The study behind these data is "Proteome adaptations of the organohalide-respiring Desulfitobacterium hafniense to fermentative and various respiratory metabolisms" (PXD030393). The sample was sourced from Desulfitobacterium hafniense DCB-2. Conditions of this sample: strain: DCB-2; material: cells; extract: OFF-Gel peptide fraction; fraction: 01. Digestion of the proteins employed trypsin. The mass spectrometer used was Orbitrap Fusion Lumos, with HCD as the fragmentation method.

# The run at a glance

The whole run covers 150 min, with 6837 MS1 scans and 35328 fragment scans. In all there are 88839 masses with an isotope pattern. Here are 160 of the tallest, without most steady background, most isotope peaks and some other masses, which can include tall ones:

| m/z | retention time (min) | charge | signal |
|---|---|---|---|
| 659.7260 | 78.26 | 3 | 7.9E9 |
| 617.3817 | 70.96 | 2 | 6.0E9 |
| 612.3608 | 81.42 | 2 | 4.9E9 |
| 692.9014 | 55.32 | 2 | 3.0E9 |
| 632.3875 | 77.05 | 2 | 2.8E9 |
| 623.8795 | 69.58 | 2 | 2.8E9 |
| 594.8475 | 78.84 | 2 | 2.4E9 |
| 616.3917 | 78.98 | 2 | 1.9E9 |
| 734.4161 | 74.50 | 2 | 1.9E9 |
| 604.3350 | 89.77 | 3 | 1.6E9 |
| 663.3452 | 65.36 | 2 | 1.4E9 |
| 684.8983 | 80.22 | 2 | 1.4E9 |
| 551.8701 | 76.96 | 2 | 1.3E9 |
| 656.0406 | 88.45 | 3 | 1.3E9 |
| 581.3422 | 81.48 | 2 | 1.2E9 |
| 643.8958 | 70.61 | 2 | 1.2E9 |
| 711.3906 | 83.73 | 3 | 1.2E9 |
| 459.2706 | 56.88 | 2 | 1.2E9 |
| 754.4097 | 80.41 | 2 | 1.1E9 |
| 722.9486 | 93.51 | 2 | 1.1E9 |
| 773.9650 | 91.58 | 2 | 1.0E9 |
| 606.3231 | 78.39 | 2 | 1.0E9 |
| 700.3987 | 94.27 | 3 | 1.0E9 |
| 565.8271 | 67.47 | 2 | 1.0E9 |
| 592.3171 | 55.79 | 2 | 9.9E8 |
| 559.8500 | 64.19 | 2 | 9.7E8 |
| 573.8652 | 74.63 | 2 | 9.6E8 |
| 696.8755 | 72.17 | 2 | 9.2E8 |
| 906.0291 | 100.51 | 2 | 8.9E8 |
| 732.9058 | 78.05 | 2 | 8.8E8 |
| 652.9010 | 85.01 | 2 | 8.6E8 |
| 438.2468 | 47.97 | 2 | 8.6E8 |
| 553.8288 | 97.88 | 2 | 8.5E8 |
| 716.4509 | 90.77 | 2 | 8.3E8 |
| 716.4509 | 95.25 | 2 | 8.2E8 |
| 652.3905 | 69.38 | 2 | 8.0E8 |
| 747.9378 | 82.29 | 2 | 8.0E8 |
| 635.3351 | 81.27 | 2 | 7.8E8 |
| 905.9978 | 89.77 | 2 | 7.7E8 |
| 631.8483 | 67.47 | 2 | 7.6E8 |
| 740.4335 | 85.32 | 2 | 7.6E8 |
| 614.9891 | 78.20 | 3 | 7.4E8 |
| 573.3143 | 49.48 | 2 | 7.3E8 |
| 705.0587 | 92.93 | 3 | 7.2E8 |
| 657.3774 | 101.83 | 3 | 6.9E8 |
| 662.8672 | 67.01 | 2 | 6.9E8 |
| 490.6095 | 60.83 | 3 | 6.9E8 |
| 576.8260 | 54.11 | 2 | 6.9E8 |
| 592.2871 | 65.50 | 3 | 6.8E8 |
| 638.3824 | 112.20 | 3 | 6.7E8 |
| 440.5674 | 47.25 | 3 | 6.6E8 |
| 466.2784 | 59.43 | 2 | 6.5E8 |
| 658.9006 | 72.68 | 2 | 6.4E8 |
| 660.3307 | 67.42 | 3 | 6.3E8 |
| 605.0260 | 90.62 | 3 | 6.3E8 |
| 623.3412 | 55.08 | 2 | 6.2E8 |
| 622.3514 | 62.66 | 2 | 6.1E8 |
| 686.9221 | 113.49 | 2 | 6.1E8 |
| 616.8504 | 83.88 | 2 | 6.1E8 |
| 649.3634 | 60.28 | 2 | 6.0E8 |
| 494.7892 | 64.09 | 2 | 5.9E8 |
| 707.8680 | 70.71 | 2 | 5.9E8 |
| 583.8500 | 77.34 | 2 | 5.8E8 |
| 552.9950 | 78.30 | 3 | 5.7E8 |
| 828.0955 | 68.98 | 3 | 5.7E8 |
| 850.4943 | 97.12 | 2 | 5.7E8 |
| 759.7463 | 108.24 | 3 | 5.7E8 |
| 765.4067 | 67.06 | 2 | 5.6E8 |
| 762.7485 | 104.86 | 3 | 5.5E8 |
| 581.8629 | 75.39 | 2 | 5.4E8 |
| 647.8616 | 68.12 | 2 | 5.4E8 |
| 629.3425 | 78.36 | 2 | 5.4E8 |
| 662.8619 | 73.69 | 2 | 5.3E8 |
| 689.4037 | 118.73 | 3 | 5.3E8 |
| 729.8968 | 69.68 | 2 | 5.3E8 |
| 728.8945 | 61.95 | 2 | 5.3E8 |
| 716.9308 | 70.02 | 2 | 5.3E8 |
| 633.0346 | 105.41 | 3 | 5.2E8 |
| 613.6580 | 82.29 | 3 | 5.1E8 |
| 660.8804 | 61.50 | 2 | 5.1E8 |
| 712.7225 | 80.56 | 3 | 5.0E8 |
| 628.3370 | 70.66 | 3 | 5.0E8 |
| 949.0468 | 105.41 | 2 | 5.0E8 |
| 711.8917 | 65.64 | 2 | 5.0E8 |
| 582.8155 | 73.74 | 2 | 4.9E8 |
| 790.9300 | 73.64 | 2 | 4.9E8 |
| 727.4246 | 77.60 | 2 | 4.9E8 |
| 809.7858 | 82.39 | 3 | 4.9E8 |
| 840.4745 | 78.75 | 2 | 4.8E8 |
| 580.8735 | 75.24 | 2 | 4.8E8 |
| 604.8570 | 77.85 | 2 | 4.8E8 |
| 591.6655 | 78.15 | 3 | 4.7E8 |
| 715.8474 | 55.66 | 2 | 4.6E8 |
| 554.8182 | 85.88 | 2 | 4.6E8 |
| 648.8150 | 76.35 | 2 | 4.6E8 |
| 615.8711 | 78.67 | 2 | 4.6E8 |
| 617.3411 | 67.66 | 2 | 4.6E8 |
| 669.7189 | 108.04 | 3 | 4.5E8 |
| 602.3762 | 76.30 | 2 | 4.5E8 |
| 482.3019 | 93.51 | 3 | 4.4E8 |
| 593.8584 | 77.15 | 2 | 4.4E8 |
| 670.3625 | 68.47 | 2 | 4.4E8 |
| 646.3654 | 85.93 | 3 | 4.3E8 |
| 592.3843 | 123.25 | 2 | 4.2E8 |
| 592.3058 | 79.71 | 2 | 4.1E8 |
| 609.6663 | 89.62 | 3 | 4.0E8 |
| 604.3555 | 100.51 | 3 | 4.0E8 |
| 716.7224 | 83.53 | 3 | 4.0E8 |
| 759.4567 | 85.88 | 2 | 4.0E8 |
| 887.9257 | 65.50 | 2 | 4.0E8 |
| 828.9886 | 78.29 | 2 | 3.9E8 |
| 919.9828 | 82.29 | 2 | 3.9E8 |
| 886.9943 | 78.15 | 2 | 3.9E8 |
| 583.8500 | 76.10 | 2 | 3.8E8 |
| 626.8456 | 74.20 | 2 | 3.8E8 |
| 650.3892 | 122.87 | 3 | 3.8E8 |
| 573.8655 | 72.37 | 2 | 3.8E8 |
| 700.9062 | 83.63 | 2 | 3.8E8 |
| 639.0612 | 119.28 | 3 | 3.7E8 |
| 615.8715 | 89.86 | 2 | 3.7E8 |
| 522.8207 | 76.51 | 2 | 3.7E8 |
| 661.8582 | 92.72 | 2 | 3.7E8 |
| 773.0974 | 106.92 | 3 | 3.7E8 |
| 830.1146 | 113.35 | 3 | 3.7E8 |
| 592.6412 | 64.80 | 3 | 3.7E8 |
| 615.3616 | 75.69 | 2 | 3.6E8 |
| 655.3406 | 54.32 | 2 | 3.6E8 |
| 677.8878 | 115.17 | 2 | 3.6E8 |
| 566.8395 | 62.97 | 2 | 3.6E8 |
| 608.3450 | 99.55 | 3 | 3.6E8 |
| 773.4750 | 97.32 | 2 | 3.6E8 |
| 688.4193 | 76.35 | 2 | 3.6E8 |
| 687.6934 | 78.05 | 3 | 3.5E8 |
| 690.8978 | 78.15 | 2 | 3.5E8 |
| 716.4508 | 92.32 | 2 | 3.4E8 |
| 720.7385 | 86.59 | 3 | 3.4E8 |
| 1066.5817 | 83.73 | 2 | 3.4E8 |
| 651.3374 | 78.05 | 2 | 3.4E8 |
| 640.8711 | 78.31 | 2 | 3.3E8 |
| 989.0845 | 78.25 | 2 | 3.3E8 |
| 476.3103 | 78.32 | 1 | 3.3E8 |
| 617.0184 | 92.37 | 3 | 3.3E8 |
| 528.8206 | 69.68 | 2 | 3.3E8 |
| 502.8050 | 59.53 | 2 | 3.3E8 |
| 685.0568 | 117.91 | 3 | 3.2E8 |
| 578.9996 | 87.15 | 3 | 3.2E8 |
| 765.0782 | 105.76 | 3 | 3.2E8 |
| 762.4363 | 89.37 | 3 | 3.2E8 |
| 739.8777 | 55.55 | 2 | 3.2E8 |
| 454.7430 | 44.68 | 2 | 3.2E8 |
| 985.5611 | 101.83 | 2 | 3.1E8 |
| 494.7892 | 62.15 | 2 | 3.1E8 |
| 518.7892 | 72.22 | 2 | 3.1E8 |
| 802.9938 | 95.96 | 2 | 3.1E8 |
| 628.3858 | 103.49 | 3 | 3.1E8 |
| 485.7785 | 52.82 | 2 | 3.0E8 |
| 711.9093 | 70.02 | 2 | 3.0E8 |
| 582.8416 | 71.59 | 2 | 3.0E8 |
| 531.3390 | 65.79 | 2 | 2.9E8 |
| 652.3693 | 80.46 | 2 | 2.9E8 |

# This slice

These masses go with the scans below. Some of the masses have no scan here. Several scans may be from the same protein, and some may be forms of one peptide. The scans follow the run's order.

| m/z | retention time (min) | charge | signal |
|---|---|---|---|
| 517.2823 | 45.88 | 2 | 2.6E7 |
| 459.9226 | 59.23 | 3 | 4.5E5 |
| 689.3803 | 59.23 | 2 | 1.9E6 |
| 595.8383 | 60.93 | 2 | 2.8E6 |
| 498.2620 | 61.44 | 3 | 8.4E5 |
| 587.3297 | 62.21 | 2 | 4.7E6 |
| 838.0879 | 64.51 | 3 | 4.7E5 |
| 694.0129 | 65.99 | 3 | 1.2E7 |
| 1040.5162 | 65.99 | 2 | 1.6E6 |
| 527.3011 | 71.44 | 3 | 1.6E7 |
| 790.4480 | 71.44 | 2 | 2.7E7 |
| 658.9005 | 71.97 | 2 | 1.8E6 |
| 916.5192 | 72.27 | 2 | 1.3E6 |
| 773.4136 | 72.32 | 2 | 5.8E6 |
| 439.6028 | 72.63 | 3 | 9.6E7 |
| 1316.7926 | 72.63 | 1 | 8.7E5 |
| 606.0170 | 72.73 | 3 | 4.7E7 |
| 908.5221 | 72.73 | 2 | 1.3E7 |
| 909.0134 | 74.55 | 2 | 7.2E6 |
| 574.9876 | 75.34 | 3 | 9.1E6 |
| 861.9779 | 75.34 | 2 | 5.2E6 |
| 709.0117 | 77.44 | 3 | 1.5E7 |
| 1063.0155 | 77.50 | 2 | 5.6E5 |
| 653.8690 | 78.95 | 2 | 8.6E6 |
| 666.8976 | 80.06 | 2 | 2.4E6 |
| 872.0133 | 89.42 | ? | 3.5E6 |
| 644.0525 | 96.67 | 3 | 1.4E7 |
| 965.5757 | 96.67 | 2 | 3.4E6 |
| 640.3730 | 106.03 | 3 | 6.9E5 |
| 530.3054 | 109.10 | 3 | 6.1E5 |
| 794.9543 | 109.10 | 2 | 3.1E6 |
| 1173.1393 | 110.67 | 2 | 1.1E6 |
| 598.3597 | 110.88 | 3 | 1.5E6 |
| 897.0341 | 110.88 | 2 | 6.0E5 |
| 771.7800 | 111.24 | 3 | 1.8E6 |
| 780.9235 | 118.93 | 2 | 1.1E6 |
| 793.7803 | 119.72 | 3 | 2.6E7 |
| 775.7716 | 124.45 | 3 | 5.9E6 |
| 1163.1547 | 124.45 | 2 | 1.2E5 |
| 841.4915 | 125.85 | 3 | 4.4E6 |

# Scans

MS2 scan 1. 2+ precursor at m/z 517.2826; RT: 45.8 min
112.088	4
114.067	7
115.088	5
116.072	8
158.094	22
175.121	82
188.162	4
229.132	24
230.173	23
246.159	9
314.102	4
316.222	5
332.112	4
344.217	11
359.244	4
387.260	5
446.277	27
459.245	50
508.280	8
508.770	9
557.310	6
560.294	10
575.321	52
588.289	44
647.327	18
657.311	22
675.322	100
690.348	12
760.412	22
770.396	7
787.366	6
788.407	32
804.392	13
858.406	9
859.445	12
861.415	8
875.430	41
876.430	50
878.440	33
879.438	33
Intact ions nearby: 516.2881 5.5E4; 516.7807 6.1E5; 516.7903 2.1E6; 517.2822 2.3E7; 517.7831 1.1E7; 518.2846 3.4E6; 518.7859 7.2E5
ID: [+229.1629]-NDESIAR 0.99
Peak annotations:
mz,ion
175.121,y(1)
246.159,y(2)
359.244,y(3)
446.277,y(4)
575.321,y(5)
690.348,y(6)
344.217,b(1)
459.245,b(2)
588.289,b(3)
675.322,b(4)
788.407,b(5)
859.445,b(6)
158.094,y(1)-NH3
229.132,y(2)-NH3
557.310,y(5)-H2O
657.311,b(4)-H2O
770.396,b(5)-H2O
316.222,a(1)
560.294,a(3)
647.327,a(4)
760.412,a(5)
508.280,prec-H2O++
508.770,prec-NH3++
314.102,int DES-H2O
332.112,int DES
112.088,imm. R-NH3
230.173,tag ion

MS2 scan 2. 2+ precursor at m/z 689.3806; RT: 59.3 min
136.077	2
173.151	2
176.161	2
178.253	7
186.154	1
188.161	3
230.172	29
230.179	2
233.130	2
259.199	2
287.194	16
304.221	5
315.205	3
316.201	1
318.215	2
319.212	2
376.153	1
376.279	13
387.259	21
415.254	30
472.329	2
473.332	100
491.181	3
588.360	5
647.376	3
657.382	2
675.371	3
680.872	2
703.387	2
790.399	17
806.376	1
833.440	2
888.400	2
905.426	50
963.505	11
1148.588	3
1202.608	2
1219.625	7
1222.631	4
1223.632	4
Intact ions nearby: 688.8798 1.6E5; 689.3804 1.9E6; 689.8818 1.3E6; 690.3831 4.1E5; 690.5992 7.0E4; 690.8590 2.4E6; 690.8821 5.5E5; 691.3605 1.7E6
ID: [+229.1629]-GQPYDDPK[+229.1629] 0.99
Peak annotations:
mz,ion
376.279,y(1)
473.332,y(2)
588.360,y(3)
703.387,y(4)
963.505,y(6)
287.194,b(1)
415.254,b(2)
675.371,b(4)
790.399,b(5)
905.426,b(6)
888.400,b(6)-NH3
259.199,a(1)
387.259,a(2)
647.376,a(4)
680.872,prec-NH3++
376.153,int PYD
491.181,int PYDD
136.077,imm. Y
230.172,tag ion

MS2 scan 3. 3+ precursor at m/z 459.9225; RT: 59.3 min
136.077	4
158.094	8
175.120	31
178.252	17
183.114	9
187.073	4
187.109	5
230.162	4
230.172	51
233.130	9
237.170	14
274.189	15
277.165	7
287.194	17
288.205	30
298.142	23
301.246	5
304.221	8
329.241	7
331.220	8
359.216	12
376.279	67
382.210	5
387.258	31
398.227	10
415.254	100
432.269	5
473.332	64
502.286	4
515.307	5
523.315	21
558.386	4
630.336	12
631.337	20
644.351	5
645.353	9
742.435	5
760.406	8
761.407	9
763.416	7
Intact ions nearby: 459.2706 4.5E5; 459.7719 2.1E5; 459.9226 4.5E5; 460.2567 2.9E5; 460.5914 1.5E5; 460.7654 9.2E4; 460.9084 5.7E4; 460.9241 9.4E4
The same neutral mass as scan 2, at another charge and at about the same time. Shared peaks include scan 2's b(1), b(2), y(1) and y(2).
ID: [+229.1629]-GQPYDDPK[+229.1629] 0.95
Peak annotations:
mz,ion
376.279,y(1)
473.332,y(2)
237.170,y(2)++
287.194,b(1)
415.254,b(2)
398.227,b(2)-NH3
387.258,a(2)
136.077,imm. Y
230.172,tag ion

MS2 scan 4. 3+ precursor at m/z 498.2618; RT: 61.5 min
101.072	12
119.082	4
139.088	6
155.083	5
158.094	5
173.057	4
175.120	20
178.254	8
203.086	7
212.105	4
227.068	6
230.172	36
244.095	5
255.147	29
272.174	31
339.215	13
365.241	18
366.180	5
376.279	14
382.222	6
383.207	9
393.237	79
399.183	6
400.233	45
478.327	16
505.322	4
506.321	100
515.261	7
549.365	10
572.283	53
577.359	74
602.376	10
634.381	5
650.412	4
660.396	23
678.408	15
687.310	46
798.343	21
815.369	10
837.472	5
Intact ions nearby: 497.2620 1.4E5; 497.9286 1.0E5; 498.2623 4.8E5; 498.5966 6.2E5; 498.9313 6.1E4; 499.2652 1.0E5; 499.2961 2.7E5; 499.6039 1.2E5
ID: none found

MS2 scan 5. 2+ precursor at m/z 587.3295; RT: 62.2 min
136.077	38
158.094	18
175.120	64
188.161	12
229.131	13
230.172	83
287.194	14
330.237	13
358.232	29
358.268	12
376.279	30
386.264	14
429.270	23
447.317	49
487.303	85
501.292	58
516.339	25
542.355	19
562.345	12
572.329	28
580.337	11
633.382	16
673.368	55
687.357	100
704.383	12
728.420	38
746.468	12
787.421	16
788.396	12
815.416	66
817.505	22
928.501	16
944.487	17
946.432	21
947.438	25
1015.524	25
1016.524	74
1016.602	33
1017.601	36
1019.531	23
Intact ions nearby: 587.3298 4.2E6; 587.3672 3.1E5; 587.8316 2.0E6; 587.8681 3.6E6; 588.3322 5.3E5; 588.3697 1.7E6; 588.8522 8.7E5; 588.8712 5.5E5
ID: [+229.1629]-GVDADQLAR 0.99
Peak annotations:
mz,ion
175.120,y(1)
487.303,y(4)
673.368,y(6)
788.396,y(7)
287.194,b(1)
386.264,b(2)
501.292,b(3)
572.329,b(4)
687.357,b(5)
815.416,b(6)
928.501,b(7)
158.094,y(1)-NH3
229.131,y(2)-NH3
358.268,a(2)
787.421,a(6)
230.172,tag ion
Likely co-fragmented peptide: [+229.1629]-QALADAK[+229.1629]/2 at m/z 587.87, with y(1) 376.279, b(2) 429.270, y(2) 447.317, b(3) 542.355, y(3) 562.345, y(4) 633.382, b(5) 728.420, y(5) 746.468, y(6) 817.505

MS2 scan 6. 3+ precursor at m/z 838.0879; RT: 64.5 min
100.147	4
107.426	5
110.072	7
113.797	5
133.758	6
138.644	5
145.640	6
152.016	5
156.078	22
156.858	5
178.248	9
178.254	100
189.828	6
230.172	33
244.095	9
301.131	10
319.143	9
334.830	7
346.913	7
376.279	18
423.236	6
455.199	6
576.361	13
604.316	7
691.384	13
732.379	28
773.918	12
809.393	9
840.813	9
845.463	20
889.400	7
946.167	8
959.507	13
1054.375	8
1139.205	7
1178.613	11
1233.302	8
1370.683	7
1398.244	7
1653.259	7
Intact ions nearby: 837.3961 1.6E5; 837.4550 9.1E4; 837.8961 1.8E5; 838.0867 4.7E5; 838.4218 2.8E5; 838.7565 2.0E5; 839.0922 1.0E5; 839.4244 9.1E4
ID: [+229.1629]-ESASQINQAM[+15.9949]EASTQDAEK[+229.1629] 0.90
Peak annotations:
mz,ion
376.279,y(1)
576.361,y(3)
691.384,y(4)
604.316,b(4)
732.379,b(5)
845.463,b(6)
959.507,b(7)
1370.683,b(11)-CH4SO
230.172,tag ion

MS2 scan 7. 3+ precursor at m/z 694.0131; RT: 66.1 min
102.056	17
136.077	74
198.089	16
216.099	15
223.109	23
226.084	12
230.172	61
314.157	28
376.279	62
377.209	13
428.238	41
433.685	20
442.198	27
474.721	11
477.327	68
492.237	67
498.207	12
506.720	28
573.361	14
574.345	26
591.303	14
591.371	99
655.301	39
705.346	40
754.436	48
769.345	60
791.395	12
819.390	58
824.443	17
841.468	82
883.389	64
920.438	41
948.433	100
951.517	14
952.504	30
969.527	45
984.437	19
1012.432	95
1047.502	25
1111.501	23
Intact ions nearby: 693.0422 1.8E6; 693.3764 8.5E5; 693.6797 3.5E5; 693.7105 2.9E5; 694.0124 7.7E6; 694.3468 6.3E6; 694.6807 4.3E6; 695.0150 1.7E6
ID: [+229.1629]-M[+15.9949]DYNNEVQSYNTK[+229.1629] 0.99
Peak annotations:
mz,ion
376.279,y(1)
477.327,y(2)
591.371,y(3)
754.436,y(4)
841.468,y(5)
969.527,y(6)
377.209,b(1)
492.237,b(2)
655.301,b(3)
769.345,b(4)
883.389,b(5)
1012.432,b(6)
1111.501,b(7)
573.361,y(3)-H2O
574.345,y(3)-NH3
824.443,y(5)-NH3
951.517,y(6)-H2O
952.504,y(6)-NH3
428.238,b(2)-CH4SO
591.303,b(3)-CH4SO
705.346,b(4)-CH4SO
819.390,b(5)-CH4SO
948.433,b(6)-CH4SO
1047.502,b(7)-CH4SO
984.437,a(6)
198.089,int QS-H2O
216.099,int QS
102.056,imm. E
136.077,imm. Y
230.172,tag ion

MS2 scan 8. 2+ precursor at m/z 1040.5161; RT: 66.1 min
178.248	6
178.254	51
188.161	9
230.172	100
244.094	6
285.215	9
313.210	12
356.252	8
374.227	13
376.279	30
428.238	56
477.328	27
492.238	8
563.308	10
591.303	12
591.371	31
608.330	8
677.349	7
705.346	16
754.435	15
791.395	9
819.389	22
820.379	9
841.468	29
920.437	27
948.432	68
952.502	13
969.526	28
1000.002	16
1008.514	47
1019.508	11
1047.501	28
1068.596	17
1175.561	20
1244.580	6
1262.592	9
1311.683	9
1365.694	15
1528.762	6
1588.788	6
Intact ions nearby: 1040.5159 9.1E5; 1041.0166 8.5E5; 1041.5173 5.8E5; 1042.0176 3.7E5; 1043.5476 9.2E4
Same neutral mass as scan 7, in a different charge state and at about the same time. Recurring here: that scan's b(2), y(1), y(2), y(3), y(4), y(5) and y(6).
ID: [+229.1629]-M[+15.9949]DYNNEVQSYNTK[+229.1629] 0.99
Peak annotations:
mz,ion
376.279,y(1)
477.328,y(2)
591.371,y(3)
754.435,y(4)
841.468,y(5)
969.526,y(6)
1068.596,y(7)
1311.683,y(9)
1588.788,y(11)
492.238,b(2)
952.502,y(6)-NH3
428.238,b(2)-CH4SO
591.303,b(3)-CH4SO
705.346,b(4)-CH4SO
819.389,b(5)-CH4SO
948.432,b(6)-CH4SO
1047.501,b(7)-CH4SO
1175.561,b(8)-CH4SO
1262.592,b(9)-CH4SO
1008.514,prec-CH4SO++
230.172,tag ion

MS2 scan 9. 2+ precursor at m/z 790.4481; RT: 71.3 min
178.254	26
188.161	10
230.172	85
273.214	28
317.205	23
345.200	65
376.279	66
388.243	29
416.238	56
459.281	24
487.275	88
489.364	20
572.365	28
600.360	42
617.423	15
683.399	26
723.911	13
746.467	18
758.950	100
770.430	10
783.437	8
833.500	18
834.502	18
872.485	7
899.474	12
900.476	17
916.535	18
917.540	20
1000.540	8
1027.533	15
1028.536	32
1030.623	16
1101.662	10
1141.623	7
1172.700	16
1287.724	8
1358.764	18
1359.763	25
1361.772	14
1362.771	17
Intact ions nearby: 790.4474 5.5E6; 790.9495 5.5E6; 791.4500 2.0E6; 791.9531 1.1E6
ID: [+229.1629]-DAALM[+15.9949]SEQIK[+229.1629] 0.99
Peak annotations:
mz,ion
376.279,y(1)
489.364,y(2)
617.423,y(3)
746.467,y(4)
833.500,y(5)
345.200,b(1)
416.238,b(2)
487.275,b(3)
600.360,b(4)
916.535,y(6)-CH4SO
683.399,b(5)-CH4SO
770.430,b(6)-CH4SO
899.474,b(7)-CH4SO
1027.533,b(8)-CH4SO
317.205,a(1)
388.243,a(2)
459.281,a(3)
572.365,a(4)
230.172,tag ion
834.502,y(5) isotope
917.540,y(6)-CH4SO isotope

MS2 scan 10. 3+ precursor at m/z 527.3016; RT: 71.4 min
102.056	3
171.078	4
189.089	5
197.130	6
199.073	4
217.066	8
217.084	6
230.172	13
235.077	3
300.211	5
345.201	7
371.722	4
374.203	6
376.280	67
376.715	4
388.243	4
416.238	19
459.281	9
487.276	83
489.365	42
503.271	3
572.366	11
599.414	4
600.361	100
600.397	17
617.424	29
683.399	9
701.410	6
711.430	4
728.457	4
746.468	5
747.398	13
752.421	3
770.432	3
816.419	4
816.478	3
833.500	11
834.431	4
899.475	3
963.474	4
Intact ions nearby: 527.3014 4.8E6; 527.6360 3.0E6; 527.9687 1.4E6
The same neutral mass as scan 9, in a different charge state and at about the same time. Shared peaks include scan 9's b(2), b(3), b(4), y(1), y(2), y(3), y(4) and y(5).
ID: [+229.1629]-DAALM[+15.9949]SEQIK[+229.1629] 0.99
Peak annotations:
mz,ion
376.280,y(1)
489.365,y(2)
617.424,y(3)
746.468,y(4)
833.500,y(5)
345.201,b(1)
416.238,b(2)
487.276,b(3)
600.361,b(4)
747.398,b(5)
834.431,b(6)
963.474,b(7)
599.414,y(3)-H2O
600.397,y(3)-NH3
728.457,y(4)-H2O
816.478,y(5)-NH3
683.399,b(5)-CH4SO
770.432,b(6)-CH4SO
816.419,b(6)-H2O
899.475,b(7)-CH4SO
388.243,a(2)
459.281,a(3)
572.366,a(4)
189.089,int SE-CO
199.073,int SE-H2O
217.066,int M[+15.9949]S-H2O
217.084,int SE
235.077,int M[+15.9949]S
102.056,imm. E
230.172,tag ion

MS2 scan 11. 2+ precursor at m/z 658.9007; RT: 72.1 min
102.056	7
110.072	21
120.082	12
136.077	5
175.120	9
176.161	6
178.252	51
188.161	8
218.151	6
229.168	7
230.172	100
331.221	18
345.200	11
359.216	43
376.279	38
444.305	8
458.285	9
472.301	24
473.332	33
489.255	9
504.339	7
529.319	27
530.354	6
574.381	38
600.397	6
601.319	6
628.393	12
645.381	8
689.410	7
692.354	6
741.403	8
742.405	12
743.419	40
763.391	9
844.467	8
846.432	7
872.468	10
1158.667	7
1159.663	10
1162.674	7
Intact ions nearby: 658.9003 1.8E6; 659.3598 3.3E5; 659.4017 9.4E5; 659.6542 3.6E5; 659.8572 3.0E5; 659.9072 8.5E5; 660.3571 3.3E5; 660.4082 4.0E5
ID: [+229.1629]-ELGVDTPK[+229.1629] 0.99
Peak annotations:
mz,ion
376.279,y(1)
473.332,y(2)
574.381,y(3)
689.410,y(4)
359.216,b(1)
472.301,b(2)
529.319,b(3)
628.393,b(4)
743.419,b(5)
844.467,b(6)
331.221,a(1)
444.305,a(2)
600.397,a(4)
102.056,imm. E
230.172,tag ion

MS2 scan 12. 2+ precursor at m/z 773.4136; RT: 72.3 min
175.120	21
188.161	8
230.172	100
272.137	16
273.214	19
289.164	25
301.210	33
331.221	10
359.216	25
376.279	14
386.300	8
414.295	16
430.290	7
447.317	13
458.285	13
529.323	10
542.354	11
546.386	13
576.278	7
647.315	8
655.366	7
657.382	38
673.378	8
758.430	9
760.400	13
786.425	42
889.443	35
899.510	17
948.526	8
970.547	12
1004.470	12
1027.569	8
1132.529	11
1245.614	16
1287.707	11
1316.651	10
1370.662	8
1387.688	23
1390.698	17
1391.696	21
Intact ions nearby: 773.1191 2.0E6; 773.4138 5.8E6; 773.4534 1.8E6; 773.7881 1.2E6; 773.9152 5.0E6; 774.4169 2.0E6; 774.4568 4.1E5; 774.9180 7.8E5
ID: [+229.1629]-ALQDELAGTENR 0.99
Peak annotations:
mz,ion
175.120,y(1)
289.164,y(2)
576.278,y(5)
647.315,y(6)
760.400,y(7)
889.443,y(8)
1004.470,y(9)
1132.529,y(10)
1245.614,y(11)
301.210,b(1)
414.295,b(2)
542.354,b(3)
657.382,b(4)
786.425,b(5)
899.510,b(6)
970.547,b(7)
1027.569,b(8)
272.137,y(2)-NH3
273.214,a(1)
386.300,a(2)
758.430,a(5)
230.172,tag ion

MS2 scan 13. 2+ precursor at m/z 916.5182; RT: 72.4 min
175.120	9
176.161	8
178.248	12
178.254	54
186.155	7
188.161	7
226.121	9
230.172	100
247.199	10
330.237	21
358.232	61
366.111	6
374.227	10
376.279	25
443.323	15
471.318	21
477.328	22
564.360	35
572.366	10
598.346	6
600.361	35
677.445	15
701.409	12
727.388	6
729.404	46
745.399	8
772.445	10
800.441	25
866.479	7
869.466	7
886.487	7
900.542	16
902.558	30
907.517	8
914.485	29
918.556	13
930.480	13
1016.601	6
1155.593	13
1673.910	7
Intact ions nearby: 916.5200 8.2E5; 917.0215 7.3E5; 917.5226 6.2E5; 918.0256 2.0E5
ID: [+229.1629]-QLEEANP[+15.9949]QLSTK[+229.1629] 0.70
Peak annotations:
mz,ion
376.279,y(1)
477.328,y(2)
564.360,y(3)
677.445,y(4)
918.556,y(6)
358.232,b(1)
471.318,b(2)
600.361,b(3)
729.404,b(4)
800.441,b(5)
914.485,b(6)
1155.593,b(8)
900.542,y(6)-H2O
330.237,a(1)
443.323,a(2)
572.366,a(3)
701.409,a(4)
772.445,a(5)
886.487,a(6)
907.517,prec-H2O++
230.172,tag ion

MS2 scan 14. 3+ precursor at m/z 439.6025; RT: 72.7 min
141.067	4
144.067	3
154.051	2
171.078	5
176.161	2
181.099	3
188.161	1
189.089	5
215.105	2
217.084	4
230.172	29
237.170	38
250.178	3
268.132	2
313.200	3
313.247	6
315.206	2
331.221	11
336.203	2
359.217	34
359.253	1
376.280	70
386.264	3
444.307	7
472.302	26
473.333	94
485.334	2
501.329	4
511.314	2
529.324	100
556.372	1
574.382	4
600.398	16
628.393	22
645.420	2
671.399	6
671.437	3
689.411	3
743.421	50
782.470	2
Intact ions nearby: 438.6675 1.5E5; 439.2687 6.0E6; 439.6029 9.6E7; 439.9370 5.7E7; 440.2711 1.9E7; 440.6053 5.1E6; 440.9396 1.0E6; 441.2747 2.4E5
The same neutral mass as scan 11, at another charge. Recurring here: that scan's b(2), b(3), b(4), b(5), y(1), y(2), y(3) and y(4).
ID: [+229.1629]-ELGVDTPK[+229.1629] 0.99
Peak annotations:
mz,ion
376.280,y(1)
473.333,y(2)
237.170,y(2)++
574.382,y(3)
689.411,y(4)
359.217,b(1)
472.302,b(2)
529.324,b(3)
628.393,b(4)
743.421,b(5)
359.253,y(1)-NH3
556.372,y(3)-H2O
671.399,y(4)-H2O
336.203,y(4)-H2O++
511.314,b(3)-H2O
331.221,a(1)
444.307,a(2)
501.329,a(3)
600.398,a(4)
189.089,int DT-CO
215.105,int VD
217.084,int DT
230.172,tag ion

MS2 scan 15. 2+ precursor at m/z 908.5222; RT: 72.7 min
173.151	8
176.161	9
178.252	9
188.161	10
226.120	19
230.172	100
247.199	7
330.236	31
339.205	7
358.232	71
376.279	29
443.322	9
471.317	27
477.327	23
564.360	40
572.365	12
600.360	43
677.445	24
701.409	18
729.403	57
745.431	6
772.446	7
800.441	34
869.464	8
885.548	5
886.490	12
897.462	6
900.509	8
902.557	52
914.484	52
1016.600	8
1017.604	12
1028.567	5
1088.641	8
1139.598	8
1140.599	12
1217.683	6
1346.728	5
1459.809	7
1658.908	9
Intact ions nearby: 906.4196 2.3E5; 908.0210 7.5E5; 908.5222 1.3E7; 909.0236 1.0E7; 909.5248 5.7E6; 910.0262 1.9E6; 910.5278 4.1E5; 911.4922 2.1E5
ID: [+229.1629]-QLEEANPQLSTK[+229.1629] 0.99
Peak annotations:
mz,ion
376.279,y(1)
477.327,y(2)
564.360,y(3)
677.445,y(4)
902.557,y(6)
1016.600,y(7)
358.232,b(1)
471.317,b(2)
600.360,b(3)
729.403,b(4)
800.441,b(5)
914.484,b(6)
1139.598,b(8)
897.462,b(6)-NH3
330.236,a(1)
443.322,a(2)
572.365,a(3)
701.409,a(4)
772.446,a(5)
886.490,a(6)
226.120,int PQ
339.205,int PQL
230.172,tag ion

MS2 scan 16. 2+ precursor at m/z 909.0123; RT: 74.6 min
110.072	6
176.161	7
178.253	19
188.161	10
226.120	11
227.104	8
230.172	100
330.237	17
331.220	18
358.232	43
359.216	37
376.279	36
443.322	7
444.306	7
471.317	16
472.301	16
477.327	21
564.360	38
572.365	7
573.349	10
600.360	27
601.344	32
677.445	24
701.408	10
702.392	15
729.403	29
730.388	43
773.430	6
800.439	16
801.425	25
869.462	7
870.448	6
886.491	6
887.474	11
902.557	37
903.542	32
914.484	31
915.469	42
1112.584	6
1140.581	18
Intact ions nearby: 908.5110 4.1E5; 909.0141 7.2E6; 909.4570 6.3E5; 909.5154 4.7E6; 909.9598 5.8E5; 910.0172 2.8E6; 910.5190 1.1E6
Compared with scan 15, the neutral mass is about 0.98 Da heavier. Shared peaks include scan 15's y(1), y(2), y(3), y(4) and y(6). Moved by the same mass: scan 15's b(1) to 359.216, b(2) to 472.301, b(3) to 601.344, b(4) to 730.388, b(5) to 801.425.
ID: [+229.1629]-Q[+0.9840]LEEANPQLSTK[+229.1629] 0.70; alternatively [+229.1629]-QLEEAN[+0.9840]PQLSTK[+229.1629] 0.20; alternatively [+229.1629]-QLEEANPQ[+0.9840]LSTK[+229.1629] 0.05
The peaks do not settle the modification site.
Peak annotations, assuming the first:
mz,ion
376.279,y(1)
477.327,y(2)
564.360,y(3)
677.445,y(4)
902.557,y(6)
359.216,b(1)
472.301,b(2)
601.344,b(3)
730.388,b(4)
801.425,b(5)
915.469,b(6)
1140.581,b(8)
331.220,a(1)
444.306,a(2)
573.349,a(3)
702.392,a(4)
773.430,a(5)
887.474,a(6)
1112.584,a(8)
226.120,int PQ
230.172,tag ion

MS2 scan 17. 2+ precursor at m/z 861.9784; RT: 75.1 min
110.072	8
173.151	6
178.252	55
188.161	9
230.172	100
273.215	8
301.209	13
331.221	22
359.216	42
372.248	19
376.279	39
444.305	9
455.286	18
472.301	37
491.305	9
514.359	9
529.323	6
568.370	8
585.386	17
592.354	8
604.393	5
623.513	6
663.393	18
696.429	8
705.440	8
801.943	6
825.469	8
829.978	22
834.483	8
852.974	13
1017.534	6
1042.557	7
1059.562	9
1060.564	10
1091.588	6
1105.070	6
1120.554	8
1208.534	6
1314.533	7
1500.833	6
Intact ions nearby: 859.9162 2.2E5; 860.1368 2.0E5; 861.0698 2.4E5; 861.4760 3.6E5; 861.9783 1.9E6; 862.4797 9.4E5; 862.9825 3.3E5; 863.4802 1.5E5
ID: [+229.1629]-AAM[+15.9949]IQEETLDK[+229.1629] 0.99
Peak annotations:
mz,ion
376.279,y(1)
491.305,y(2)
604.393,y(3)
705.440,y(4)
834.483,y(5)
1091.588,y(7)
301.209,b(1)
372.248,b(2)
455.286,b(3)-CH4SO
568.370,b(4)-CH4SO
696.429,b(5)-CH4SO
825.469,b(6)-CH4SO
273.215,a(1)
829.978,prec-CH4SO++
852.974,prec-H2O++
230.172,tag ion

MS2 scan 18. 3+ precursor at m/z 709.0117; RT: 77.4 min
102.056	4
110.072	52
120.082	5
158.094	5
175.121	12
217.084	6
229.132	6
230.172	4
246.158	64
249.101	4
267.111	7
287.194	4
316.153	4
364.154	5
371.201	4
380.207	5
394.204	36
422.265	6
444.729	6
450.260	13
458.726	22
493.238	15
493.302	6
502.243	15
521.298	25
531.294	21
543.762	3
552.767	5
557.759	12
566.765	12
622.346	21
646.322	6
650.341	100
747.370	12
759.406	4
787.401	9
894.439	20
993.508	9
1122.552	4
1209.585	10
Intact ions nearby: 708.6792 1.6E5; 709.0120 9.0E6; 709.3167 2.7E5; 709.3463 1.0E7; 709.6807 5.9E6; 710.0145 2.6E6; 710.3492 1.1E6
ID: [+229.1629]-GYAEHESEVFTDVADAR 0.99
Peak annotations:
mz,ion
175.121,y(1)
246.158,y(2)
531.294,y(5)
646.322,y(6)
747.370,y(7)
894.439,y(8)
993.508,y(9)
1122.552,y(10)
1209.585,y(11)
287.194,b(1)
450.260,b(2)
521.298,b(3)
650.341,b(4)
787.401,b(5)
394.204,b(5)++
458.726,b(6)++
502.243,b(7)++
566.765,b(8)++
158.094,y(1)-NH3
229.132,y(2)-NH3
493.238,b(7)-H2O++
557.759,b(8)-H2O++
422.265,a(2)
493.302,a(3)
622.346,a(4)
759.406,a(5)
217.084,int ES
249.101,int EH-H2O
267.111,int EH
316.153,int SEV
364.154,int YAE
102.056,imm. E
110.072,imm. H
120.082,imm. F
230.172,tag ion

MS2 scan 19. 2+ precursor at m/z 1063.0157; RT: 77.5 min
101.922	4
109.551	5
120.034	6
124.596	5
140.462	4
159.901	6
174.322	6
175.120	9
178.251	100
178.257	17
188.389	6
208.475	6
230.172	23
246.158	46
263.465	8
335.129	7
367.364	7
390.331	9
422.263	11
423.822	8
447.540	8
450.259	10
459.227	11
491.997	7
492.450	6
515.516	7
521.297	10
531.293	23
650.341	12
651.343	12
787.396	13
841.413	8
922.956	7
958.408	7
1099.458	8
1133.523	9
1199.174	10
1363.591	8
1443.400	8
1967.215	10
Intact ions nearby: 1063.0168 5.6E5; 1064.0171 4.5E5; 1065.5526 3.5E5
The same neutral mass as scan 18, at another charge and at about the same time. Recurring here: scan 18's b(2), b(3), b(4), b(5), y(1), y(2) and y(5).
ID: [+229.1629]-GYAEHESEVFTDVADAR 0.90
Peak annotations:
mz,ion
175.120,y(1)
246.158,y(2)
531.293,y(5)
450.259,b(2)
521.297,b(3)
650.341,b(4)
787.396,b(5)
422.263,a(2)
230.172,tag ion

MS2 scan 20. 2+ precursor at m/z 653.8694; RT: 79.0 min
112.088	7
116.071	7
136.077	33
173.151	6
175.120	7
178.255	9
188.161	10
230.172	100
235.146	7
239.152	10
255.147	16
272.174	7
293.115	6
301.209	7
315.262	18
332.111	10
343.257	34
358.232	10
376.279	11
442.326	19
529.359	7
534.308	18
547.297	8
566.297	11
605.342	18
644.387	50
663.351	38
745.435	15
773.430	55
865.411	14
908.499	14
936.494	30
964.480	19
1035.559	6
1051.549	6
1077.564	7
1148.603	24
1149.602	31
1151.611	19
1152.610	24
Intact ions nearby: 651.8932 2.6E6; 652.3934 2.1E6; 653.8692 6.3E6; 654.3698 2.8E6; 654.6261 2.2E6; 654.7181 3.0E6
ID: [+229.1629]-LVSDEYVRP 0.99
Peak annotations:
mz,ion
116.071,y(1)
272.174,y(2)
534.308,y(4)
663.351,y(5)
865.411,y(7)
964.480,y(8)
343.257,b(1)
442.326,b(2)
529.359,b(3)
644.387,b(4)
773.430,b(5)
936.494,b(6)
1035.559,b(7)
255.147,y(2)-NH3
315.262,a(1)
745.435,a(5)
908.499,a(6)
293.115,int EY
332.111,int SDE
112.088,imm. R-NH3
136.077,imm. Y
230.172,tag ion

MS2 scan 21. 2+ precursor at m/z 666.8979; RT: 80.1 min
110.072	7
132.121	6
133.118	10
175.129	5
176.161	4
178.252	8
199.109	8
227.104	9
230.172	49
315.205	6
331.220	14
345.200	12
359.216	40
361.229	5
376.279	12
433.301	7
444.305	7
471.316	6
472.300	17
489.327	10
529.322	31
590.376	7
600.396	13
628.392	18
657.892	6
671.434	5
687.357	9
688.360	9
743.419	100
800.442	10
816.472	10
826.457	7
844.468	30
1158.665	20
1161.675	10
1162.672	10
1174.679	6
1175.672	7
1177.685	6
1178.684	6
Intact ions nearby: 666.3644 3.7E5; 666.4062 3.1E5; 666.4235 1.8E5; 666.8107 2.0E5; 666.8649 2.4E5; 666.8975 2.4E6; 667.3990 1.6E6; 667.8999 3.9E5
Relative to scan 11, the neutral mass is about 15.99 Da heavier. The peaks in common include scan 11's b(1), b(2), b(3), b(4), b(5), b(6) and y(1). Moved by the same mass: scan 11's y(2) to 489.327, y(3) to 590.376.
ID: [+229.1629]-ELGVDTP[+15.9949]K[+229.1629] 0.90
Peak annotations:
mz,ion
376.279,y(1)
489.327,y(2)
590.376,y(3)
359.216,b(1)
472.300,b(2)
529.322,b(3)
628.392,b(4)
743.419,b(5)
844.468,b(6)
471.316,y(2)-H2O
826.457,b(6)-H2O
331.220,a(1)
444.305,a(2)
600.396,a(4)
816.472,a(6)
657.892,prec-H2O++
230.172,tag ion

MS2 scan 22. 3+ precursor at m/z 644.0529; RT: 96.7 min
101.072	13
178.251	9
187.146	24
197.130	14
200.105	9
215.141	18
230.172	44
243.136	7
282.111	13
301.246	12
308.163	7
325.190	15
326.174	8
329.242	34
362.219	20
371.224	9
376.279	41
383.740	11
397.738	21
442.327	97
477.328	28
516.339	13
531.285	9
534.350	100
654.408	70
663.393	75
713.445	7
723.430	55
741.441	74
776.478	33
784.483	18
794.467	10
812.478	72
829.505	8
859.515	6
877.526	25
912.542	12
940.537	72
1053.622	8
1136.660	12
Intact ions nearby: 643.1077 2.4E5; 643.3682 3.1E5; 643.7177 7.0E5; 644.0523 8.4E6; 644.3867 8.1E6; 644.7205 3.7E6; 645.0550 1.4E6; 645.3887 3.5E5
ID: [+229.1629]-VLPDSAQLTLEGTK[+229.1629] 0.99
Peak annotations:
mz,ion
376.279,y(1)
477.328,y(2)
534.350,y(3)
663.393,y(4)
776.478,y(5)
877.526,y(6)
329.242,b(1)
442.327,b(2)
654.408,b(4)
741.441,b(5)
812.478,b(6)
940.537,b(7)
1053.622,b(8)
516.339,y(3)-H2O
859.515,y(6)-H2O
723.430,b(5)-H2O
794.467,b(6)-H2O
1136.660,b(9)-H2O
301.246,a(1)
713.445,a(5)
784.483,a(6)
912.542,a(7)
187.146,int LT-CO
197.130,int LT-H2O
200.105,int AQ
215.141,int LT
243.136,int LE
326.174,int LPD
101.072,imm. Q
230.172,tag ion

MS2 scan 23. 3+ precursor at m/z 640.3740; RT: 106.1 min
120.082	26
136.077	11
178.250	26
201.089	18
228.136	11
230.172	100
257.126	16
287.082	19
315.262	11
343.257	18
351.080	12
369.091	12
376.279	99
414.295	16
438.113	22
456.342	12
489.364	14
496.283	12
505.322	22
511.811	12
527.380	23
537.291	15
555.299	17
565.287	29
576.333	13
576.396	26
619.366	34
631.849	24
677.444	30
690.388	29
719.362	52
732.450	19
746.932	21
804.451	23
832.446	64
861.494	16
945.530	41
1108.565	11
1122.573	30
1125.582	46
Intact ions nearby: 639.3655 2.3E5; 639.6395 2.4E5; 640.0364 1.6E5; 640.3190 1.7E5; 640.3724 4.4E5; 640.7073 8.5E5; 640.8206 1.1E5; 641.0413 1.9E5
ID: [+229.1629]-DGYPGLLIEINEK[+229.1629] 0.99
Peak annotations:
mz,ion
376.279,y(1)
505.322,y(2)
619.366,y(3)
732.450,y(4)
861.494,y(5)
565.287,b(3)
719.362,b(5)
832.446,b(6)
945.530,b(7)
537.291,a(3)
804.451,a(6)
136.077,imm. Y
230.172,tag ion

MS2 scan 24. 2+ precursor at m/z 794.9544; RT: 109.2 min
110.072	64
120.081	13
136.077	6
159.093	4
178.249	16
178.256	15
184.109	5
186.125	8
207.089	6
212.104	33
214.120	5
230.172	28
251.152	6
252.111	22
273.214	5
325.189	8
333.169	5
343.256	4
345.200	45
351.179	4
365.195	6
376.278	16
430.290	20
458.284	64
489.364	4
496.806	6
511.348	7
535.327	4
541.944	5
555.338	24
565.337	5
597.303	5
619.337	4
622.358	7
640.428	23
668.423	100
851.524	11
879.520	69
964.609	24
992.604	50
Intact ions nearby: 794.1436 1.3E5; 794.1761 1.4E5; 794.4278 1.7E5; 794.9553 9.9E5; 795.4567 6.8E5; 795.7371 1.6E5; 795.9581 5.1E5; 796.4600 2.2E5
ID: [+229.1629]-DIPLPNLHNVDL 0.99
Peak annotations:
mz,ion
597.303,y(5)
345.200,b(1)
458.284,b(2)
555.338,b(3)
668.423,b(4)
879.520,b(6)
992.604,b(7)
565.337,b(8)++
622.358,b(9)++
430.290,a(2)
640.428,a(4)
851.524,a(6)
964.609,a(7)
184.109,int PN-CO
186.125,int NV-CO
212.104,int PN
214.120,int NV
251.152,int LH
252.111,int HN
325.189,int LPN
351.179,int HNV
365.195,int NLH
535.327,int PLPNL
110.072,imm. H
230.172,tag ion

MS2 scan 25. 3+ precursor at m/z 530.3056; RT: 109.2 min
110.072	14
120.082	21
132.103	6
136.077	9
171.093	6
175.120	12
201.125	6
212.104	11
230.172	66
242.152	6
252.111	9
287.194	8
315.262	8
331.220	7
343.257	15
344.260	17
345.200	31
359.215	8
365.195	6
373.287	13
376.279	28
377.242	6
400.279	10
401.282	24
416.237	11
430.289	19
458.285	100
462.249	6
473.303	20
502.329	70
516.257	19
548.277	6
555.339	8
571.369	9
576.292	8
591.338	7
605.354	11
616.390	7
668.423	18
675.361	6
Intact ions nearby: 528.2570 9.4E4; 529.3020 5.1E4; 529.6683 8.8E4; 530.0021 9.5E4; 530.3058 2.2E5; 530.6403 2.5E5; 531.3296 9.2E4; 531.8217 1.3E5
The same neutral mass as scan 24, in a different charge state and at about the same time. Shared peaks include that scan's b(1), b(2), b(3) and b(4).
ID: [+229.1629]-DIPLPNLHNVDL 0.90
Peak annotations:
mz,ion
132.103,y(1)
345.200,b(1)
458.285,b(2)
555.339,b(3)
668.423,b(4)
430.289,a(2)
365.195,int NLH
462.249,int PNLH
576.292,int PNLHN
675.361,int PNLHNV
110.072,imm. H
230.172,tag ion

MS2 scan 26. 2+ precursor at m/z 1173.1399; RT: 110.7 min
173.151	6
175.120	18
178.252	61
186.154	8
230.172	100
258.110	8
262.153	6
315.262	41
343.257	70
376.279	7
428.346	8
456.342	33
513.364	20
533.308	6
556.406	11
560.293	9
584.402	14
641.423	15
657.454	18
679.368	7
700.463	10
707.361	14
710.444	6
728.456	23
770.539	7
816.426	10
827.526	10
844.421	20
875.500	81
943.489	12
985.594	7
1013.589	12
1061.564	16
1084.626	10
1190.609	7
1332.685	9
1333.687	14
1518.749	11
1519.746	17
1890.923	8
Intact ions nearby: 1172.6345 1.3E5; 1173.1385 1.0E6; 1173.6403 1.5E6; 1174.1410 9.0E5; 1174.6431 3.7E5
ID: [+229.1629]-LIGAGSVGEAAEADAALSSALSR 0.99
Peak annotations:
mz,ion
175.120,y(1)
262.153,y(2)
533.308,y(5)
875.500,y(9)
1061.564,y(11)
1190.609,y(12)
1332.685,y(14)
1518.749,y(16)
343.257,b(1)
456.342,b(2)
513.364,b(3)
584.402,b(4)
641.423,b(5)
728.456,b(6)
827.526,b(7)
1013.589,b(9)
1084.626,b(10)
844.421,y(18)-NH3++
710.444,b(6)-H2O
315.262,a(1)
428.346,a(2)
556.406,a(4)
700.463,a(6)
985.594,a(9)
258.110,int GEA
230.172,tag ion
1333.687,y(14) isotope
1519.746,y(16) isotope

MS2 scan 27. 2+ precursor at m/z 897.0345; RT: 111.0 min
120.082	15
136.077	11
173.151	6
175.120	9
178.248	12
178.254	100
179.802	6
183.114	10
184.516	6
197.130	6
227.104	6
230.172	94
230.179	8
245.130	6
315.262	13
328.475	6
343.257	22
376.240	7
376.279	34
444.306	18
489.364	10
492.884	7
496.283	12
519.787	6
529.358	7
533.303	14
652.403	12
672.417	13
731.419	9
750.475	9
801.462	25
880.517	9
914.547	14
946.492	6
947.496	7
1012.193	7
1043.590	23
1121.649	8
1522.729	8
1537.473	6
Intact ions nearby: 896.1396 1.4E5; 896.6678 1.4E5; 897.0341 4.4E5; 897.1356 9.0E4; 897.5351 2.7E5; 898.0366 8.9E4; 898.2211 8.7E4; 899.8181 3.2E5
ID: [+229.1629]-LTVEEIEFNLK[+229.1629] 0.99
Peak annotations:
mz,ion
376.279,y(1)
489.364,y(2)
750.475,y(4)
1121.649,y(7)
343.257,b(1)
444.306,b(2)
672.417,b(4)
801.462,b(5)
914.547,b(6)
1043.590,b(7)
315.262,a(1)
120.082,imm. F
230.172,tag ion

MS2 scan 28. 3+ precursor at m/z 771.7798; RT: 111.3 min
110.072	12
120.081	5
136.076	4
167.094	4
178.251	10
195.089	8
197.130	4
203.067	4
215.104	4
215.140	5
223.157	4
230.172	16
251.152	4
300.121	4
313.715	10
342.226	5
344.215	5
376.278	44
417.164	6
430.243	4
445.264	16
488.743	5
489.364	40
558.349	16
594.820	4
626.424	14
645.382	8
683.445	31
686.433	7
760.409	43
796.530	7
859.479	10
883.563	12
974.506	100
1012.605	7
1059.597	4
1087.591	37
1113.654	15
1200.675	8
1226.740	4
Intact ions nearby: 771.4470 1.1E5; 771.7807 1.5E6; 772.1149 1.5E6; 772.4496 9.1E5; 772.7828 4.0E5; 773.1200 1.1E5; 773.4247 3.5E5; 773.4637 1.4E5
ID: [+229.1629]-NTISDVDLITESLGHIK[+229.1629] 0.99
Peak annotations:
mz,ion
376.278,y(1)
489.364,y(2)
626.424,y(3)
313.715,y(3)++
683.445,y(4)
342.226,y(4)++
796.530,y(5)
883.563,y(6)
1012.605,y(7)
1113.654,y(8)
1226.740,y(9)
344.215,b(1)
445.264,b(2)
558.349,b(3)
645.382,b(4)
760.409,b(5)
859.479,b(6)
974.506,b(7)
1087.591,b(8)
1200.675,b(9)
1059.597,a(8)
167.094,int GH-CO
195.089,int GH
197.130,int TI-H2O
203.067,int SD
215.104,int DV
215.140,int TI
223.157,int HI-CO
251.152,int HI
417.164,int SDVD
110.072,imm. H
230.172,tag ion

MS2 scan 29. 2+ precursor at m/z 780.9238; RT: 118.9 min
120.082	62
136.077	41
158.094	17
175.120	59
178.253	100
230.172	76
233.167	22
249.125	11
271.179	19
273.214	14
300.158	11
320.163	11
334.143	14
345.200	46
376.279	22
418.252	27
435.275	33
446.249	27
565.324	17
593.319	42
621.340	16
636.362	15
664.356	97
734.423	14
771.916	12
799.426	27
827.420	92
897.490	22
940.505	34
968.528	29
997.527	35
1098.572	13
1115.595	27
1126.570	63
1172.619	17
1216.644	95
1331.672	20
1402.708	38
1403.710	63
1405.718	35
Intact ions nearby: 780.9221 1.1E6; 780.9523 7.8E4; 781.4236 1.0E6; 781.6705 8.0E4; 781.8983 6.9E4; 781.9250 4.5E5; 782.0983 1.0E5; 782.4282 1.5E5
ID: [+229.1629]-DTFAYLGEFLR 0.99
Peak annotations:
mz,ion
175.120,y(1)
435.275,y(3)
621.340,y(5)
734.423,y(6)
897.490,y(7)
968.528,y(8)
1115.595,y(9)
1216.644,y(10)
345.200,b(1)
446.249,b(2)
593.319,b(3)
664.356,b(4)
827.420,b(5)
940.505,b(6)
997.527,b(7)
1126.570,b(8)
158.094,y(1)-NH3
271.179,y(2)-NH3
1098.572,y(9)-NH3
418.252,a(2)
565.324,a(3)
636.362,a(4)
799.426,a(5)
771.916,prec-H2O++
249.125,int TF
300.158,int LGE
320.163,int TFA
334.143,int GEF
120.082,imm. F
136.077,imm. Y
230.172,tag ion

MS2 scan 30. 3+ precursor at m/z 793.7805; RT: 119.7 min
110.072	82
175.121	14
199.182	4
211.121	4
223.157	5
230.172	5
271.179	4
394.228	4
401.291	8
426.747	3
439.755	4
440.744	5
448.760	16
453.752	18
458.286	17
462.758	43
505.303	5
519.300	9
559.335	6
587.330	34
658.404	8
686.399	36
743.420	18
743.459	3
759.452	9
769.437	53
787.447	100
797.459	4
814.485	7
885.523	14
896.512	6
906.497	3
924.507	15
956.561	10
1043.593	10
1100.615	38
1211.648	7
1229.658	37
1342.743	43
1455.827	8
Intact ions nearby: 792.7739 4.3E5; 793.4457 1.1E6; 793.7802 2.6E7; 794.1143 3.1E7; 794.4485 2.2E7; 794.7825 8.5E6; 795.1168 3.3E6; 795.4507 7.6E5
ID: [+229.1629]-LDEVTHIIEGSAAQGVEILR 0.99
Peak annotations:
mz,ion
175.121,y(1)
401.291,y(3)
814.485,y(7)
885.523,y(8)
956.561,y(9)
1043.593,y(10)
1100.615,y(11)
1229.658,y(12)
1342.743,y(13)
1455.827,y(14)
458.286,b(2)
587.330,b(3)
686.399,b(4)
787.447,b(5)
924.507,b(6)
462.758,b(6)++
519.300,b(7)++
271.179,y(2)-NH3
797.459,y(7)-NH3
1211.648,y(12)-H2O
769.437,b(5)-H2O
906.497,b(6)-H2O
453.752,b(6)-H2O++
559.335,a(3)
658.404,a(4)
759.452,a(5)
896.512,a(6)
110.072,imm. H
230.172,tag ion

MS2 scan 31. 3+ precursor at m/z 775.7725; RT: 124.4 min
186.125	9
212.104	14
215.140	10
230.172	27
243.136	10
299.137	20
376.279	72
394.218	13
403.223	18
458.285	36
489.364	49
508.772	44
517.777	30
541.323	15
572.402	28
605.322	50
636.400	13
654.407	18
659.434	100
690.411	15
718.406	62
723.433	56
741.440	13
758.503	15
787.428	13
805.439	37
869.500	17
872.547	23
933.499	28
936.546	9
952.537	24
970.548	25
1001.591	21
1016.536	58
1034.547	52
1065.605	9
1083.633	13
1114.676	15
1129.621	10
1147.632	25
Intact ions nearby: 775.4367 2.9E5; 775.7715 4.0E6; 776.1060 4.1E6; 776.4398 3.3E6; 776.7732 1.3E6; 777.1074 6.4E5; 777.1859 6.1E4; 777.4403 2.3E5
ID: [+229.1629]-LDM[+15.9949]ISQTIIENVSM[+15.9949]LK[+229.1629] 0.99
Peak annotations:
mz,ion
376.279,y(1)
489.364,y(2)
636.400,y(3)
723.433,y(4)
936.546,y(6)
458.285,b(2)
605.322,b(3)
718.406,b(4)
805.439,b(5)
933.499,b(6)
1034.547,b(7)
1147.632,b(8)
572.402,y(3)-CH4SO
659.434,y(4)-CH4SO
758.503,y(5)-CH4SO
872.547,y(6)-CH4SO
1001.591,y(7)-CH4SO
1114.676,y(8)-CH4SO
541.323,b(3)-CH4SO
654.407,b(4)-CH4SO
741.440,b(5)-CH4SO
787.428,b(5)-H2O
869.500,b(6)-CH4SO
970.548,b(7)-CH4SO
1016.536,b(7)-H2O
1083.633,b(8)-CH4SO
1129.621,b(8)-H2O
690.411,a(4)
215.140,int TI
243.136,int IE
230.172,tag ion

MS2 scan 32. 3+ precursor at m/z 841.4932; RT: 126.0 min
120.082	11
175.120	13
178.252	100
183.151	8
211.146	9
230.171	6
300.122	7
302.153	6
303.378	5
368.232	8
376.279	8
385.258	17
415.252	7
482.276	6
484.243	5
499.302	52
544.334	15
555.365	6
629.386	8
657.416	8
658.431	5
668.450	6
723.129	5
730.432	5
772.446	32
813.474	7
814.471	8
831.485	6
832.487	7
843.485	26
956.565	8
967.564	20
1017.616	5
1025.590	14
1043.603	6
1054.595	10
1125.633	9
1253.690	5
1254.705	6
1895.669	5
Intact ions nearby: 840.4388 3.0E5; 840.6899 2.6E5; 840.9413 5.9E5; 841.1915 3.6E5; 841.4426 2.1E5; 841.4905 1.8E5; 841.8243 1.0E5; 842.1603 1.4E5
ID: [+229.1629]-SNLIDAISLLQASPSDLAVPIR 0.99
Peak annotations:
mz,ion
175.120,y(1)
385.258,y(3)
555.365,y(5)
668.450,y(6)
967.564,y(9)
1054.595,y(10)
1125.633,y(11)
1253.690,y(12)
544.334,b(3)
657.416,b(4)
772.446,b(5)
843.485,b(6)
956.565,b(7)
1043.603,b(8)
368.232,y(3)-NH3
831.485,y(16)-H2O++
1025.590,b(8)-H2O
183.151,int PI-CO
211.146,int PI
300.122,int PSD
484.243,int PSDLA
230.171,tag ion

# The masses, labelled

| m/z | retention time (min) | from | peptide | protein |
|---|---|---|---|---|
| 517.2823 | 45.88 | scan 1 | [+229.1629]-NDESIAR | Methyl-accepting chemotaxis sensory transducer (B8FSK0) |
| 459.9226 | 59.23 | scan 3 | [+229.1629]-GQPYDDPK[+229.1629] | Circadian input-output histidine kinase CikA (B8FWP4) |
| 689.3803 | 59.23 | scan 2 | [+229.1629]-GQPYDDPK[+229.1629] | Circadian input-output histidine kinase CikA (B8FWP4) |
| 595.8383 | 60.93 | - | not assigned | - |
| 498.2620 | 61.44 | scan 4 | not assigned | - |
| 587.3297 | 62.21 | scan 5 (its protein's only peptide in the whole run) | [+229.1629]-GVDADQLAR | Sodium/sulphate symporter (B8FRJ1) (rests on one peptide) |
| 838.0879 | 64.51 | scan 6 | [+229.1629]-ESASQINQAM[+15.9949]EASTQDAEK[+229.1629] | Methyl-accepting chemotaxis sensory transducer (B8FSK0) |
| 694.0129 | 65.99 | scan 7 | [+229.1629]-M[+15.9949]DYNNEVQSYNTK[+229.1629] | LemA family protein (B8FX51) |
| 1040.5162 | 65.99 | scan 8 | [+229.1629]-M[+15.9949]DYNNEVQSYNTK[+229.1629] | LemA family protein (B8FX51) |
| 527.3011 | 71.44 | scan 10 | [+229.1629]-DAALM[+15.9949]SEQIK[+229.1629] | Methyl-accepting chemotaxis sensory transducer (B8FSK0) |
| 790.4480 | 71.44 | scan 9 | [+229.1629]-DAALM[+15.9949]SEQIK[+229.1629] | Methyl-accepting chemotaxis sensory transducer (B8FSK0) |
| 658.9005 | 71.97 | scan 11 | [+229.1629]-ELGVDTPK[+229.1629] | Carbon monoxide dehydrogenase (B8FXA3) |
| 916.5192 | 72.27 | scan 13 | [+229.1629]-QLEEANP[+15.9949]QLSTK[+229.1629] (uncertain) | Carbon monoxide dehydrogenase (B8FXA3), if the peptide is right |
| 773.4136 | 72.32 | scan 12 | [+229.1629]-ALQDELAGTENR | LemA family protein (B8FX51) |
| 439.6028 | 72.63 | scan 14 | [+229.1629]-ELGVDTPK[+229.1629] | Carbon monoxide dehydrogenase (B8FXA3) |
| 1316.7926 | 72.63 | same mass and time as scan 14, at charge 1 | [+229.1629]-ELGVDTPK[+229.1629] | Carbon monoxide dehydrogenase (B8FXA3) |
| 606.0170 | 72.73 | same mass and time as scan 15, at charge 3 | [+229.1629]-QLEEANPQLSTK[+229.1629] | Carbon monoxide dehydrogenase (B8FXA3) |
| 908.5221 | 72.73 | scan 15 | [+229.1629]-QLEEANPQLSTK[+229.1629] | Carbon monoxide dehydrogenase (B8FXA3) |
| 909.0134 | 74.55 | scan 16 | [+229.1629]-Q[+0.9840]LEEANPQLSTK[+229.1629] (site uncertain) | Carbon monoxide dehydrogenase (B8FXA3) |
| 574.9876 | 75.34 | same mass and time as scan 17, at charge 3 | [+229.1629]-AAM[+15.9949]IQEETLDK[+229.1629] | Colicin V production protein (B8G0J7) |
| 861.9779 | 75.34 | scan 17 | [+229.1629]-AAM[+15.9949]IQEETLDK[+229.1629] | Colicin V production protein (B8G0J7) |
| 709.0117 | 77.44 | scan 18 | [+229.1629]-GYAEHESEVFTDVADAR | LemA family protein (B8FX51) |
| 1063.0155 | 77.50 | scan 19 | [+229.1629]-GYAEHESEVFTDVADAR | LemA family protein (B8FX51) |
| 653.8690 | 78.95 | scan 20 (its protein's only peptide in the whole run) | [+229.1629]-LVSDEYVRP | Uncharacterized protein (B8FZS9) (rests on one peptide) |
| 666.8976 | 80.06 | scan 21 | [+229.1629]-ELGVDTP[+15.9949]K[+229.1629] | Carbon monoxide dehydrogenase (B8FXA3) |
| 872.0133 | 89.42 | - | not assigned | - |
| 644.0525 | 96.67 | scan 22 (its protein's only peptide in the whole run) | [+229.1629]-VLPDSAQLTLEGTK[+229.1629] | Riboflavin synthase (B8FXB4) (rests on one peptide) |
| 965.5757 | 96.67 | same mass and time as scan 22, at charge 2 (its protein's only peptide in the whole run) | [+229.1629]-VLPDSAQLTLEGTK[+229.1629] | Riboflavin synthase (B8FXB4) (rests on one peptide) |
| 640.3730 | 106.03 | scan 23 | [+229.1629]-DGYPGLLIEINEK[+229.1629] | Circadian input-output histidine kinase CikA (B8FWP4) |
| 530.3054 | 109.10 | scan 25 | [+229.1629]-DIPLPNLHNVDL | Colicin V production protein (B8G0J7) |
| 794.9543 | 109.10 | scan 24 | [+229.1629]-DIPLPNLHNVDL | Colicin V production protein (B8G0J7) |
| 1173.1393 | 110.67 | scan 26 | [+229.1629]-LIGAGSVGEAAEADAALSSALSR | LemA family protein (B8FX51) |
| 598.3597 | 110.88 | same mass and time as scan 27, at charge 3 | [+229.1629]-LTVEEIEFNLK[+229.1629] | Circadian input-output histidine kinase CikA (B8FWP4) |
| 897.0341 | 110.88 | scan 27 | [+229.1629]-LTVEEIEFNLK[+229.1629] | Circadian input-output histidine kinase CikA (B8FWP4) |
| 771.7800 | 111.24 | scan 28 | [+229.1629]-NTISDVDLITESLGHIK[+229.1629] | Methyl-accepting chemotaxis sensory transducer (B8FSK0) |
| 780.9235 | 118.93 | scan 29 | [+229.1629]-DTFAYLGEFLR | Colicin V production protein (B8G0J7) |
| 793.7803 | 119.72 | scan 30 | [+229.1629]-LDEVTHIIEGSAAQGVEILR | Methyl-accepting chemotaxis sensory transducer (B8FSK0) |
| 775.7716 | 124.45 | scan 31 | [+229.1629]-LDM[+15.9949]ISQTIIENVSM[+15.9949]LK[+229.1629] | Methyl-accepting chemotaxis sensory transducer (B8FSK0) |
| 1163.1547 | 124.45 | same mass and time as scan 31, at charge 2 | [+229.1629]-LDM[+15.9949]ISQTIIENVSM[+15.9949]LK[+229.1629] | Methyl-accepting chemotaxis sensory transducer (B8FSK0) |
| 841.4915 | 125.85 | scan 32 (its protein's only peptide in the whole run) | [+229.1629]-SNLIDAISLLQASPSDLAVPIR | SMC domain protein (B8FY67) (rests on one peptide) |

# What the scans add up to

- Scans 1, 6, 9, 10, 28, 30 and 31: 6 peptides of Methyl-accepting chemotaxis sensory transducer (Dhaf_2177, B8FSK0). These scans cover residues 136-142, 156-165, 262-313 and 469-488 of its 493 residues.
- Scans 2, 3, 23 and 27: 3 peptides of Circadian input-output histidine kinase CikA (Dhaf_4541, B8FWP4). These scans cover residues 93-100, 277-289 and 466-476 of its 896 residues.
- Scans 7, 8, 12, 18, 19 and 26: 4 peptides of LemA family protein (Dhaf_0874, B8FX51). These scans cover residues 59-75, 78-100, 119-130 and 136-148 of its 185 residues.
- Scans 11, 14, 15, 16 and 21: 2 peptides of Carbon monoxide dehydrogenase (Dhaf_2798, B8FXA3). These scans cover residues 527-538 and 564-571 of its 672 residues. Scan 13 may belong here too.
- Scans 17, 24, 25 and 29: 3 peptides of Colicin V production protein (Dhaf_4939, B8G0J7). These scans cover residues 78-88, 218-228 and 252-263 of its 263 residues.